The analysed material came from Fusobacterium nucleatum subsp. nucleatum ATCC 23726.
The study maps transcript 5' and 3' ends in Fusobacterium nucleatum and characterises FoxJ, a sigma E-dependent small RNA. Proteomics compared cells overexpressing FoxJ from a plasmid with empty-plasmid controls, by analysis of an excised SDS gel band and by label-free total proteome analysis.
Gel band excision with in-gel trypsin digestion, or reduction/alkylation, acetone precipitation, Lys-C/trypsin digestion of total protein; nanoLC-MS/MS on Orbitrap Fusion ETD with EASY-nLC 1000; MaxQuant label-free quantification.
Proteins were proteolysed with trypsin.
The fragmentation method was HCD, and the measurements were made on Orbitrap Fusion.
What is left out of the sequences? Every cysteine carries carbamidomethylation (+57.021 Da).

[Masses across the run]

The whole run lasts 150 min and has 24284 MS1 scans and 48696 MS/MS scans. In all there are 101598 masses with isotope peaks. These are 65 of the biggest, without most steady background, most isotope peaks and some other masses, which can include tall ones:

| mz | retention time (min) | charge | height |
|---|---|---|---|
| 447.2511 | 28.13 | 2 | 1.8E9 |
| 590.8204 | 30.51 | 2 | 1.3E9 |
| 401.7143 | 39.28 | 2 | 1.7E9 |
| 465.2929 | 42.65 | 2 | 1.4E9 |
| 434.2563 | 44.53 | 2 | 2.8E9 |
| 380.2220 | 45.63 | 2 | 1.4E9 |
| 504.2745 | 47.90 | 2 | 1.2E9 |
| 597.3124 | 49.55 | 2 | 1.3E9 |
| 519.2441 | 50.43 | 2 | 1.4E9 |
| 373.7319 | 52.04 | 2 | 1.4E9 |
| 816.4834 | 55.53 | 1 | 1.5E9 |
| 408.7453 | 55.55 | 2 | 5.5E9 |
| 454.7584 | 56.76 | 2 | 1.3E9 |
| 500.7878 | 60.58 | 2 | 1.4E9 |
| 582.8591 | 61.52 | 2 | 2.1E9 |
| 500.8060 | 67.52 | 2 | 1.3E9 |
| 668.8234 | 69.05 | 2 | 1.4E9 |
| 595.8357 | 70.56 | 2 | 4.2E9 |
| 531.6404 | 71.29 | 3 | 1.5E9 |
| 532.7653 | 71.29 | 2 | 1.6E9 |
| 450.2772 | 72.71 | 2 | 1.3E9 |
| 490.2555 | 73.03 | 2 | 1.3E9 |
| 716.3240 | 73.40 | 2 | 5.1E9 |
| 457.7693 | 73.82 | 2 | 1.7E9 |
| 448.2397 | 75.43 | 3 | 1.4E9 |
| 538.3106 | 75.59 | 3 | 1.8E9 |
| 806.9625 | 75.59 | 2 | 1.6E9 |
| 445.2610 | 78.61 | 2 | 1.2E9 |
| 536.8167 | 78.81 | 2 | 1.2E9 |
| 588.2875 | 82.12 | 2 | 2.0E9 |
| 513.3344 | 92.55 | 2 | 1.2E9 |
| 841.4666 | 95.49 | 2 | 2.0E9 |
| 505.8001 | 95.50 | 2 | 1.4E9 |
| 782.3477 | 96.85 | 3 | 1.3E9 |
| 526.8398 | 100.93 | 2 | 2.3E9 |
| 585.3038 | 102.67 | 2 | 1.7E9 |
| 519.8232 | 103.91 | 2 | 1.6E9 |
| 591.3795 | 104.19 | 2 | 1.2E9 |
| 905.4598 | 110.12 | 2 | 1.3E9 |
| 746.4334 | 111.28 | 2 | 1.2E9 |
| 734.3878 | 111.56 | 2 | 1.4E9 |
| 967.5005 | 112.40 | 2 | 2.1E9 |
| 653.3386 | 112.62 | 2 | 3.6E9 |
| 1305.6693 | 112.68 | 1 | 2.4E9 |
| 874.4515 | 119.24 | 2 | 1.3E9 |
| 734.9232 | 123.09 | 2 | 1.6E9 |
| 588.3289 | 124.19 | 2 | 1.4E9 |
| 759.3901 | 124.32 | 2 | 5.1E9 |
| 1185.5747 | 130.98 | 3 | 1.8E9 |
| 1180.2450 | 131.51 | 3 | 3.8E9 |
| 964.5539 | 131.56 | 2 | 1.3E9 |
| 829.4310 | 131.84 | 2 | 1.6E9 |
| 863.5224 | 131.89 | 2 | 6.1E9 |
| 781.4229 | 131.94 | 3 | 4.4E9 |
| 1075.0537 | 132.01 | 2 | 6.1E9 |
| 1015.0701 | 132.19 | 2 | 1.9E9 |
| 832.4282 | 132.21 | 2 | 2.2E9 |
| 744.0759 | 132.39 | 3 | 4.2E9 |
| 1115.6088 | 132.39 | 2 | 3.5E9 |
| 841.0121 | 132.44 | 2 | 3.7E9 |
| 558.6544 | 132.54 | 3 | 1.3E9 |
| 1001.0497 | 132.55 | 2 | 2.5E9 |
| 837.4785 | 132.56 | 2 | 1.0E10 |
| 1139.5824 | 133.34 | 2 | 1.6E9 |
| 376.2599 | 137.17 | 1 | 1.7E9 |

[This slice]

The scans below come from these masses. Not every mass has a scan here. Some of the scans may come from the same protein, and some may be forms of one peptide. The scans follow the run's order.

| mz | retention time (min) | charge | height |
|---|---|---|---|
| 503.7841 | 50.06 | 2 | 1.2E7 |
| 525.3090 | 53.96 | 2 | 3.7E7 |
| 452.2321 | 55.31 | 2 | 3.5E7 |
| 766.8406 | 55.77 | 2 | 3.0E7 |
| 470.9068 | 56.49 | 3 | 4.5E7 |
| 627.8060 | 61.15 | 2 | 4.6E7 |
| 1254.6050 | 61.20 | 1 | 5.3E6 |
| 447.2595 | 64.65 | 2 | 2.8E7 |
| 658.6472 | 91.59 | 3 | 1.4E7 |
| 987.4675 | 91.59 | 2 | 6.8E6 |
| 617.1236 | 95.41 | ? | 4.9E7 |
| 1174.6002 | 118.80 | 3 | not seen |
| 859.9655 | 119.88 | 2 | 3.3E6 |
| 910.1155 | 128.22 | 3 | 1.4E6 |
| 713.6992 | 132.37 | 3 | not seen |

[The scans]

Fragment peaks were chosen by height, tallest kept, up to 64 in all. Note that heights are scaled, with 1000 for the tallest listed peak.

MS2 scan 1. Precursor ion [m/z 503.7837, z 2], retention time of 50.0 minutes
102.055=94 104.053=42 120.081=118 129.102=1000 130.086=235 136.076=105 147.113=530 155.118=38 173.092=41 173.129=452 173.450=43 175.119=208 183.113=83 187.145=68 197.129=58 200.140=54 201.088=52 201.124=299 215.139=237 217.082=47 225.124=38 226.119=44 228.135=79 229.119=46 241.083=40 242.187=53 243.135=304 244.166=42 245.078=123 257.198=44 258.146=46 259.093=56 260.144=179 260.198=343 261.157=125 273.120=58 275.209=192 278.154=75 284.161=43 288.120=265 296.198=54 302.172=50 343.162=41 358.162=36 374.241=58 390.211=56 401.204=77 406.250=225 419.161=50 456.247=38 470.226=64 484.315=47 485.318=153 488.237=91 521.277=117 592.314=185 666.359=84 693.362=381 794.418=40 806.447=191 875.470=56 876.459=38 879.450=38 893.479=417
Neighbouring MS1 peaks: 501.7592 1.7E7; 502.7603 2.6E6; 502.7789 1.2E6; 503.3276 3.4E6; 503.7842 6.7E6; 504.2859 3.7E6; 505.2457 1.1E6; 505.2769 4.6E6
Ion assignments: y1 +K (147.11); y2 +K (275.21); y3 +M (406.25); y4 +D (521.28); y5 +A (592.31); y6 +T (693.36); y7 +L (806.45); y8 +S (893.48); b2 +IS (201.12); y1-H2O (129.10); y1-NH3 (130.09); y2-H2O (257.20); y8-H2O (875.47); y8-NH3 (876.46); b2-H2O (183.11); b3-H2O (296.20); a2 (173.13); int(TA) (173.09); int(LT-CO) (187.15); int(LT-H2O) (197.13); int(LT) (215.14); int(MK) (260.14); int(SLT-H2O) (284.16); int(TAD) (288.12); int(SLT) (302.17); int(LTAD) (401.20); int(TADM) (419.16); imm. M (104.05)
Candidate: ISLTADMKK (99%)

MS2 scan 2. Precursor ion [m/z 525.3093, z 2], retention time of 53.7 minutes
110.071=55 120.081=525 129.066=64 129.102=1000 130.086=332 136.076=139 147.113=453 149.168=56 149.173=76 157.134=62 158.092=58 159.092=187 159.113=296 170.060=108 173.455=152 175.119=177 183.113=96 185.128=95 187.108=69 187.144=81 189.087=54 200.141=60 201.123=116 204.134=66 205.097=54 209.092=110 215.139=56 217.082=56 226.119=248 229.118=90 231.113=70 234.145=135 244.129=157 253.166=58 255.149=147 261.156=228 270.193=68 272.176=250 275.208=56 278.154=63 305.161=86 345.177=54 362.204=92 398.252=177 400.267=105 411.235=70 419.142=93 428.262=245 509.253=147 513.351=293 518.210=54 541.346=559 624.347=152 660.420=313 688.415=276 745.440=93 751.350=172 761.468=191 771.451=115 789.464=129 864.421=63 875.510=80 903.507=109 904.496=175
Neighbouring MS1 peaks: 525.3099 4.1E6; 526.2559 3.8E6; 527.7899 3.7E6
Ion assignments: y1 +K (147.11); y2 +N (261.16); y3 +T (362.20); b4 (428.26); b5 +I (541.35); b6 +F (688.42); b7 +T (789.46); b8 +N (903.51); y1-H2O (129.10); y1-NH3 (130.09); y2-NH3 (244.13); y3-NH3 (345.18); b4-NH3 (411.24); b7-H2O (771.45); a4 (400.27); a5 (513.35); a6 (660.42); a7 (761.47); a8 (875.51); imm. F (120.08)
Candidate: RASLIFTNK (99%)

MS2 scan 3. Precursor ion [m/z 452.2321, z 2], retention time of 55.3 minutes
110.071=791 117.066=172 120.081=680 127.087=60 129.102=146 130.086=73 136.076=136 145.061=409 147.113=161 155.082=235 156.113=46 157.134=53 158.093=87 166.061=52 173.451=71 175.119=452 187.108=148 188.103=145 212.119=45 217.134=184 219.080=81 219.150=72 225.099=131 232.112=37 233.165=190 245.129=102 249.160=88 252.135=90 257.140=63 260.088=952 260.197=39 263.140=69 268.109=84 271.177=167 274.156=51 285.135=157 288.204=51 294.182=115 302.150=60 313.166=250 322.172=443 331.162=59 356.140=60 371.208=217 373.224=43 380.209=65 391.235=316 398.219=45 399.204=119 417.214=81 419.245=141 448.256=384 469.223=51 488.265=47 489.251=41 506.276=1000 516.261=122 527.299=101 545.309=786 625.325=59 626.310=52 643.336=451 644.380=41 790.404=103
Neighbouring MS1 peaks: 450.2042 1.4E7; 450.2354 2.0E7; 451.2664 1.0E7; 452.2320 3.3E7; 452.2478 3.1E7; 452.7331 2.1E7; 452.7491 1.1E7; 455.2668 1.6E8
Ion assignments: y1 +K (147.11); y2 +F (294.18); y3 +P (391.24); y4 +G (448.26); y5 +P (545.31); y6 +V (644.38); y7++ +D (380.21); b2 +SG (145.06); b3 +D (260.09); y1-H2O (129.10); y1-NH3 (130.09); y3-H2O (373.22); a2 (117.07); int(PGP) (252.14); int(GPF) (302.15); int(PGPF) (399.20); imm. F (120.08)
Candidate: SGDVPGPFK (99%)

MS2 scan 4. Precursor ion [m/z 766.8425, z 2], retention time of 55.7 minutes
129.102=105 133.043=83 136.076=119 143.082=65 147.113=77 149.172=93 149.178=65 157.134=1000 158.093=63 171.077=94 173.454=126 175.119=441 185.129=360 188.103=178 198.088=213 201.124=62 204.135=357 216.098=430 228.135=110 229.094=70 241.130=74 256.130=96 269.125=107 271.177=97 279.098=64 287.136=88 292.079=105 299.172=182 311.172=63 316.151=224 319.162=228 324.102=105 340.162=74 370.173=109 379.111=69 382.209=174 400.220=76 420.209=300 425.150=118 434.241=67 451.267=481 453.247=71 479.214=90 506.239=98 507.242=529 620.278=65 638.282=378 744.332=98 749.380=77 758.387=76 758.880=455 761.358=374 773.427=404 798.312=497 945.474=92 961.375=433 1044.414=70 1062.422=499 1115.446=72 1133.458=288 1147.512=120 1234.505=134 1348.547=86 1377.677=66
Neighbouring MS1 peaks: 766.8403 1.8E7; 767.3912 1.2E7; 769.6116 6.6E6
Ion assignments: y1 +K (147.11); y2 +G (204.14); y3 +D (319.16); y4 +T (420.21); y5 +S (507.24); y6 +M (638.28); y7 +C (798.31); y8 +Y (961.38); y9 +T (1062.42); y10 +A (1133.46); y11 +T (1234.51); y12 +N (1348.55); b2 +AI (185.13); b3 +N (299.17); b4 +T (400.22); y1-H2O (129.10); y6-H2O (620.28); y9-H2O (1044.41); y10-H2O (1115.45); b4-H2O (382.21); b5-H2O (453.25); a2 (157.13); a3 (271.18); int(NT-CO) (188.10); int(NT-H2O) (198.09); int(NT) (216.10); int(IN) (228.14); int(NTA-H2O) (269.13); int(NTA) (287.14); int(CM) (292.08); int(YC) (324.10); int(CMS) (379.11); int(TYC) (425.15); imm. C(cam) (133.04); imm. Y (136.08)
Candidate: AINTATYCMSTDGK (99%)
Likely also present: RGEFVGDGGNTGLVR (2+, m/z 767.39): y1 (175.12); b7 (761.36); y8 (773.43); y10 (945.47); b12 (1147.51); y14 (1377.68)

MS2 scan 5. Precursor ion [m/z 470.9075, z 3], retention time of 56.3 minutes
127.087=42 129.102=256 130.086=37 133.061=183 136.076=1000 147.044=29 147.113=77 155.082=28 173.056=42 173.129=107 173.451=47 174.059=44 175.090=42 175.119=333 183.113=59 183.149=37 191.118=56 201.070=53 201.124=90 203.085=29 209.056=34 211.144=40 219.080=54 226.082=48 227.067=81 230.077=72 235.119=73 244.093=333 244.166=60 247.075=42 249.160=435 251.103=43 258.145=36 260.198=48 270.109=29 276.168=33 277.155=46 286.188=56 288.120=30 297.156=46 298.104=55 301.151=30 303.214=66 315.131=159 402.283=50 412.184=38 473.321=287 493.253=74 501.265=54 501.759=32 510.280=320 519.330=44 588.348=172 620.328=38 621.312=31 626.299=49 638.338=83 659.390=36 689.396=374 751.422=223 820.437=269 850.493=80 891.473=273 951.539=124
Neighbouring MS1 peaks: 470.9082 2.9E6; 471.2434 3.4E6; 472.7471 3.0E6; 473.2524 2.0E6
Ion assignments: y1 +R (175.12); y2 +K (303.21); y3 +V (402.28); y4 +A (473.32); y5 +D (588.35); y6 +T (689.40); y7 +M (820.44); y8 +A (891.47); b2 +YI (277.16); y2-NH3 (286.19); y9-H2O++ (501.27); y9-NH3++ (501.76); a2 (249.16); int(AM-CO) (175.09); int(AM) (203.09); int(DQ) (244.09); int(TDA-H2O) (270.11); int(TDA) (288.12); int(DQA) (315.13); imm. Y (136.08)
Candidate: YIDQAMTDAVKR (99%)

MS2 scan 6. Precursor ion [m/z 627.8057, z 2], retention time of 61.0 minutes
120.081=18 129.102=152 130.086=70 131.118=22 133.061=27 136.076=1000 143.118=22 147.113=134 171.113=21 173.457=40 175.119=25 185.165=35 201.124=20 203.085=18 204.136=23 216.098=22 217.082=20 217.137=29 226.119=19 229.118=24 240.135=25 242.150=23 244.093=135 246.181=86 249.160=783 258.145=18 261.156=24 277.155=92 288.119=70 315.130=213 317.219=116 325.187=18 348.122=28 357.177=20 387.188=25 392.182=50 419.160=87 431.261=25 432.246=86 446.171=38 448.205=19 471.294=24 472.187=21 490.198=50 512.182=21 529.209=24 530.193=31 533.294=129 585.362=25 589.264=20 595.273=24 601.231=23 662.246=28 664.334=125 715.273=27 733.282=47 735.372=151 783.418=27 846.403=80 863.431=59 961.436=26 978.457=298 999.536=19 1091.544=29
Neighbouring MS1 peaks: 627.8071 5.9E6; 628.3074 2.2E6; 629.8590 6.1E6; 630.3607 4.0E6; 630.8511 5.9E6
Relative to scan 5, this peptide measures about 156.10 Da lighter. The peaks in common include scan 5's b2. Shifted by that mass: scan 5's y2 to 147.11 (y1 here), y3 to 246.18 (y2 here), y4 to 317.22 (y3 here), y5 to 432.25 (y4 here), y6 to 533.29 (y5 here).
Ion assignments: y1 +K (147.11); y2 +V (246.18); y3 +A (317.22); y4 +D (432.25); y5 +T (533.29); y6 +M (664.33); y7 +A (735.37); y8 +Q (863.43); y9 +D (978.46); y10 +I (1091.54); b2 +YI (277.16); b3 +D (392.18); y1-H2O (129.10); y1-NH3 (130.09); y5-H2O++ (258.15); y8-NH3 (846.40); y9-NH3 (961.44); a2 (249.16); int(AV-CO) (143.12); int(AV) (171.11); int(ID-CO) (201.12); int(AM) (203.09); int(DQ-CO) (216.10); int(TD) (217.08); int(ID) (229.12); int(DQ) (244.09); int(TDA) (288.12); int(DQA) (315.13); int(MTD) (348.12); int(IDQ) (357.18); int(TDAV) (387.19); int(AMTD) (419.16); int(DQAM) (446.17); imm. Y (136.08)
Candidate: YIDQAMTDAVK (99%)

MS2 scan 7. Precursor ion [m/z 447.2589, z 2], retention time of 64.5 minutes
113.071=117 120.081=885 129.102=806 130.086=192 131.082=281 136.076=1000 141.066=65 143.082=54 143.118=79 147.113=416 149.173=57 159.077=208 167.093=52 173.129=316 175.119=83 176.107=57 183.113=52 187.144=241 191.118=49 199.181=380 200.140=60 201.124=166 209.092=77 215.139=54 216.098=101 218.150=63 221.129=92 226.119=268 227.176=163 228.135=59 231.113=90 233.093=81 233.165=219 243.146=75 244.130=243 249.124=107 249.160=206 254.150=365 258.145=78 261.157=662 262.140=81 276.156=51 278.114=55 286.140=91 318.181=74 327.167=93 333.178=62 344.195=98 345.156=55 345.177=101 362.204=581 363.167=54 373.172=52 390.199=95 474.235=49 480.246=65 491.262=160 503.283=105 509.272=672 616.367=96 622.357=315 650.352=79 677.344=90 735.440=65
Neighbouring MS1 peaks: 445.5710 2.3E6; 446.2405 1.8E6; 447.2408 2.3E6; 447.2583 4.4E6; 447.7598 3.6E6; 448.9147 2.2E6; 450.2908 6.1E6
Relative to scan 2, the neutral mass is about 156.10 Da lighter. The peaks in common include that scan's y1, y2 and y3.
Ion assignments: y1 +K (147.11); y2 +N (261.16); y3 +T (362.20); y4 +F (509.27); y5 +I (622.36); y6 +L (735.44); b2 +AS (159.08); y1-H2O (129.10); y1-NH3 (130.09); y2-H2O (243.15); y2-NH3 (244.13); y3-H2O (344.20); y3-NH3 (345.18); y4-H2O (491.26); b2-H2O (141.07); b3-H2O (254.15); a2 (131.08); int(SL-CO) (173.13); int(SL-H2O) (183.11); int(LI-CO) (199.18); int(SL) (201.12); int(TN) (216.10); int(FT-CO) (221.13); int(LI) (227.18); int(FT-H2O) (231.11); int(FT) (249.12); int(FTN-H2O) (345.16); int(FTN) (363.17); imm. F (120.08)
Candidate: ASLIFTNK (99%)

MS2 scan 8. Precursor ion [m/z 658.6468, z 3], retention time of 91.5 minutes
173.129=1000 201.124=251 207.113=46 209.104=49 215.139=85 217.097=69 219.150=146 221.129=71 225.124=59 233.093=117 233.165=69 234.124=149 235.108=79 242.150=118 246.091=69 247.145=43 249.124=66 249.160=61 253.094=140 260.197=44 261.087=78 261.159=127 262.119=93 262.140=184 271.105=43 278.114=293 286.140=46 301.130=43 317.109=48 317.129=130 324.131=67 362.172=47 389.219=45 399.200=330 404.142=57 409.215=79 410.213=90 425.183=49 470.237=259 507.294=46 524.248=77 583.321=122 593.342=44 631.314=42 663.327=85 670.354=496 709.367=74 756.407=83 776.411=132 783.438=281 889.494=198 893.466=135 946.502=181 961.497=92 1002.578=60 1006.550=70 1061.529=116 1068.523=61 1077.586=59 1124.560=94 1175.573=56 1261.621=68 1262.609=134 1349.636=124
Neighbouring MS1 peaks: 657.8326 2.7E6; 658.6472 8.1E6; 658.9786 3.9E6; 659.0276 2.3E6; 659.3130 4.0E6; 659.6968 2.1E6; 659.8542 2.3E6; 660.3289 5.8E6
Ion assignments: y2 +DK (262.14); y3 +H (399.20); y4 +A (470.24); y5 +L (583.32); y6 +S (670.35); y7 +L (783.44); y8 +Y (946.50); y9 +D (1061.53); y10 +N (1175.57); y11 +S (1262.61); y12 +S (1349.64); b2 +SL (201.12); a2 (173.13); int(FS-CO) (207.11); int(AH) (209.10); int(FS-H2O) (217.10); int(NF-CO) (234.12); int(FS) (235.11); int(HD) (253.09); int(NF) (262.12); int(YN) (278.11); int(SND) (317.11); int(AHD) (324.13); int(SSND) (404.14); int(YNF) (425.18)
Candidate: SLYNFSSNDYLSLAHDK (99%)

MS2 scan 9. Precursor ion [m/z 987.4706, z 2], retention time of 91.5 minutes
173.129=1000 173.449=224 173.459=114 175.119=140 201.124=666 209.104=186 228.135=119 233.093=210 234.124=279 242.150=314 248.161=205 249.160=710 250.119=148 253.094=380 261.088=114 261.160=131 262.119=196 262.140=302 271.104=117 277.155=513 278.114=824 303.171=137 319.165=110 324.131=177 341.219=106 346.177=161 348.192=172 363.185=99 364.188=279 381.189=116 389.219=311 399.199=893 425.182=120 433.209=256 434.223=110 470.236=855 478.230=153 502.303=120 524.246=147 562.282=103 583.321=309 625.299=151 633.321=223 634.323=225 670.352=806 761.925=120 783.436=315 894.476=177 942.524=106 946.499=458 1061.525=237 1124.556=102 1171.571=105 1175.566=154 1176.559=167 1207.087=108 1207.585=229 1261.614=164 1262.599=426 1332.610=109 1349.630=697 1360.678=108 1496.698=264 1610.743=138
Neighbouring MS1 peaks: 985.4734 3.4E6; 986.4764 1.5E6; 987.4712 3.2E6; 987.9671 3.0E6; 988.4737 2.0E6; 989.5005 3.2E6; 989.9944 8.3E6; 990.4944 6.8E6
The same neutral mass as scan 8, in a different charge state and at about the same time. The peaks in common include scan 8's y5, y6, y7, y8, y9, y10, y11 and y12.
Ion assignments: y2 +DK (262.14); y3 +H (399.20); y4 +A (470.24); y5 +L (583.32); y6 +S (670.35); y7 +L (783.44); y8 +Y (946.50); y9 +D (1061.53); y10 +N (1175.57); y11 +S (1262.60); y12 +S (1349.63); y13 +F (1496.70); y14 +N (1610.74); b2 +SL (201.12); b3 +Y (364.19); b4 +N (478.23); b5 +F (625.30); y3-H2O (381.19); y12-NH3 (1332.61); b3-H2O (346.18); a2 (173.13); int(AH) (209.10); int(NF-CO) (234.12); int(LY-CO) (249.16); int(YN-CO) (250.12); int(HD) (253.09); int(NF) (262.12); int(LY) (277.16); int(YN) (278.11); int(AHD) (324.13); int(YNF) (425.18)
Candidate: SLYNFSSNDYLSLAHDK (99%)

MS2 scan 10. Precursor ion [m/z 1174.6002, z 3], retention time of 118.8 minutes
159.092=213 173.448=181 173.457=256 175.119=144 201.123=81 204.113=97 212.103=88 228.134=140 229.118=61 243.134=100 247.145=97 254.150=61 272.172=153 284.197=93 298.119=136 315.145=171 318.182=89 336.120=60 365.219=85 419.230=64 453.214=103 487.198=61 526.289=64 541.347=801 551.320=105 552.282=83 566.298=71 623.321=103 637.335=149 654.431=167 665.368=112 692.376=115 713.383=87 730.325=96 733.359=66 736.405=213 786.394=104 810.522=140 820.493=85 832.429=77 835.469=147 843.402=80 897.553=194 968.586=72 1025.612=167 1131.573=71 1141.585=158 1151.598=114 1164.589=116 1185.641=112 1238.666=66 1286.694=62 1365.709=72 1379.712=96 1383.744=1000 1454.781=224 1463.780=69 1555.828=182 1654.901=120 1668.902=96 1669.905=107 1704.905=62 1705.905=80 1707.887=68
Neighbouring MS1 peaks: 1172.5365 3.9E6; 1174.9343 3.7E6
Ion assignments: y1 +R (175.12); y5 (541.35); y6 +I (654.43); y8 +GV (810.52); y9 +S (897.55); y10 +A (968.59); y11 +G (1025.61); y12 +C (1185.64); y13 +T (1286.69); y14 +P (1383.74); y14++ (692.38); y15 +A (1454.78); y16 +T (1555.83); y17 +V (1654.90); b2 +VF (247.15); b3 +A (318.18); b5 +YA (552.28); b6 +L (665.37); b7 +A (736.41); b8 +V (835.47); int(VT) (201.12); int(QV) (228.13); int(PGV) (254.15); int(LAV) (284.20); int(AYAL) (419.23); int(FAYA) (453.21); int(PTCGA) (487.20)
Candidate: VFAYALAVSEENASMGQVVTAPTCGASGVIPGVLR (99%)

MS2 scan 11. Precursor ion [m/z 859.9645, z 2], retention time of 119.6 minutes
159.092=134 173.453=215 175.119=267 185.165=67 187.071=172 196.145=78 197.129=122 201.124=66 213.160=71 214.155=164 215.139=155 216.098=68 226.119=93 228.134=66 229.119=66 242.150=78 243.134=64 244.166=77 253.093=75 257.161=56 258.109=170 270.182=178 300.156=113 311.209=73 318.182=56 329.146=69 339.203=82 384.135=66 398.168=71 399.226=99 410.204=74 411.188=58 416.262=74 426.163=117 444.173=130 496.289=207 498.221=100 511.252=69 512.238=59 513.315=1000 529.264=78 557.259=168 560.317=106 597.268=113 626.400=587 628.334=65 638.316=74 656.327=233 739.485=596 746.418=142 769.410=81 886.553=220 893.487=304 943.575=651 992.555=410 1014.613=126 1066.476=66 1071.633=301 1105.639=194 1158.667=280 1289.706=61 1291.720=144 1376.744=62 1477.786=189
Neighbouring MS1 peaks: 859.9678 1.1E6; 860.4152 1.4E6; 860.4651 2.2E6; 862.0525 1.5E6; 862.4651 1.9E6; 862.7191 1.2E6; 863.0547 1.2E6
Ion assignments: y1 +R (175.12); y6 (560.32); y8 +SV (746.42); y9 +F (893.49); y10 +V (992.56); y11 +I (1105.64); y12 +W (1291.72); y14 +GE (1477.79); b2 +QI (242.15); b4-H2O (410.20); b4-NH3 (411.19); b5-NH3 (597.27); a2 (214.16); int(GGT) (216.10); int(IGE) (300.16); imm. W (159.09)
Candidate: QIGEWIVFSVGGGTIR (99%)

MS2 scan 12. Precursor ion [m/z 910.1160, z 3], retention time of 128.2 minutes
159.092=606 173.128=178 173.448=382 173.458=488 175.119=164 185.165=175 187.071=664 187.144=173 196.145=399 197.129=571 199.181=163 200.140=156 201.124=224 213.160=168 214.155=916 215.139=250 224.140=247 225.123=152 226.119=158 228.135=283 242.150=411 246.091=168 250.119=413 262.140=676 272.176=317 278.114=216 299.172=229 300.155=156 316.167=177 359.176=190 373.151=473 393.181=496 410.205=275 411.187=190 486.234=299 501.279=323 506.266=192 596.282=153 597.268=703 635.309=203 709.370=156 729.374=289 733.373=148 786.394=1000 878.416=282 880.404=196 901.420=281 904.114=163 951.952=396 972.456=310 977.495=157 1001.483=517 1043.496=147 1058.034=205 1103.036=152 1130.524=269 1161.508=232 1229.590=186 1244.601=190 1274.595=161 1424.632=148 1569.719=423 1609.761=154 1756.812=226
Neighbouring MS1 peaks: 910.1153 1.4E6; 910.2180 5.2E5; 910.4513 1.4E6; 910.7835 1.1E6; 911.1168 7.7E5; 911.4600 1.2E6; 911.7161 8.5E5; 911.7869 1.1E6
Ion assignments: y2 +DK (262.14); y3 +M (393.18); y4 +L (506.27); y5 +E (635.31); y14 (1569.72); y16++ +SV (878.42); y17++ +F (951.95); y18++ +V (1001.48); y19++ +I (1058.03); b2 +QI (242.15); b3 +G (299.17); b2-H2O (224.14); b2-NH3 (225.12); b4-H2O (410.21); b4-NH3 (411.19); b5-H2O (596.28); b5-NH3 (597.27); b6-H2O (709.37); b20-H2O++ (1103.04); a2 (214.16); precursor-H2O+++ (904.11); int(IV-CO) (185.17); int(GE) (187.07); int(TI-CO) (187.14); int(TI-H2O) (197.13); int(IV) (213.16); int(TI) (215.14); int(IGE) (300.16); int(GEW) (373.15); int(IGEW) (486.23); imm. W (159.09)
Candidate: QIGEWIVFSVGGGTIRDYDELMDK (90%)

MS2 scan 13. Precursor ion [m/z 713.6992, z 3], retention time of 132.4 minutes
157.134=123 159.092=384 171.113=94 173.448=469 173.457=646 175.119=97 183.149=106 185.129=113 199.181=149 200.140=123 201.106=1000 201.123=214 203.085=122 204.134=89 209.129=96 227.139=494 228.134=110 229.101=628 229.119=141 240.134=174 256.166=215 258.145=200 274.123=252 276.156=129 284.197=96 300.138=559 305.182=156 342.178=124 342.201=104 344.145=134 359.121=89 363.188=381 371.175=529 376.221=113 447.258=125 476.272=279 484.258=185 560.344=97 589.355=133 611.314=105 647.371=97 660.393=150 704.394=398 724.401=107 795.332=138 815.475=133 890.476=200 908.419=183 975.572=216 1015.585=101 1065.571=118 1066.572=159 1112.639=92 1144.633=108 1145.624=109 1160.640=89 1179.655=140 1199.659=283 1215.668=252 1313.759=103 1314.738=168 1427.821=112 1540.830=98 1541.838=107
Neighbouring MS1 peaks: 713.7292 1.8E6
Ion assignments: y2 +GK (204.13); y3 +T (305.18); y4 +A (376.22); y5 +A (447.26); y6 +L (560.34); y7 +S (647.37); y8 +G (704.39); y9 +W (890.48); b7 (795.33); b8 +I (908.42); imm. W (159.09)
Candidate: FPNADSYIVELWGSLAATGK (99%)

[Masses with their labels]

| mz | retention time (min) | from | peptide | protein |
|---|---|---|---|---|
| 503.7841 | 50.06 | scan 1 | ISLTADMKK | bioF |
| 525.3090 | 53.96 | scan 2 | RASLIFTNK | sdaA |
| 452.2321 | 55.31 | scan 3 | SGDVPGPFK | sdaA |
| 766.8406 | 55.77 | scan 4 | AINTATYCMSTDGK | sdaA |
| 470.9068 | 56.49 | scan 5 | YIDQAMTDAVKR | sdaA |
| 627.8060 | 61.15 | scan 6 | YIDQAMTDAVK | sdaA |
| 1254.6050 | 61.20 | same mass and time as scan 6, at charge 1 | YIDQAMTDAVK | sdaA |
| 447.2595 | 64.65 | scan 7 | ASLIFTNK | sdaA |
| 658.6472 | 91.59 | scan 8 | SLYNFSSNDYLSLAHDK | bioF |
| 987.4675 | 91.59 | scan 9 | SLYNFSSNDYLSLAHDK | bioF |
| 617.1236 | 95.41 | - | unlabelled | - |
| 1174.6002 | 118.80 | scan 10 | VFAYALAVSEENASMGQVVTAPTCGASGVIPGVLR | sdaA |
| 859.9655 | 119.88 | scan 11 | QIGEWIVFSVGGGTIR | sdaA |
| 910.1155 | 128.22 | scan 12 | QIGEWIVFSVGGGTIRDYDELMDK | sdaA |
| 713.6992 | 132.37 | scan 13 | FPNADSYIVELWGSLAATGK | sdaA |

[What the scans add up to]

- Scans 1, 8 and 9: 2 peptides of 8-amino-7-oxononanoate synthase (bioF, D5RDM5). These scans cover residues 28-44 and 349-357 of its 377 residues.
- Scans 2, 3, 4, 5, 6, 7, 10, 11, 12 and 13: 10 peptides of L-serine ammonia-lyase (sdaA, D5RCJ4). These scans cover residues 33-52, 97-120, 164-175, 180-188, 204-247 and 351-364 of its 408 residues.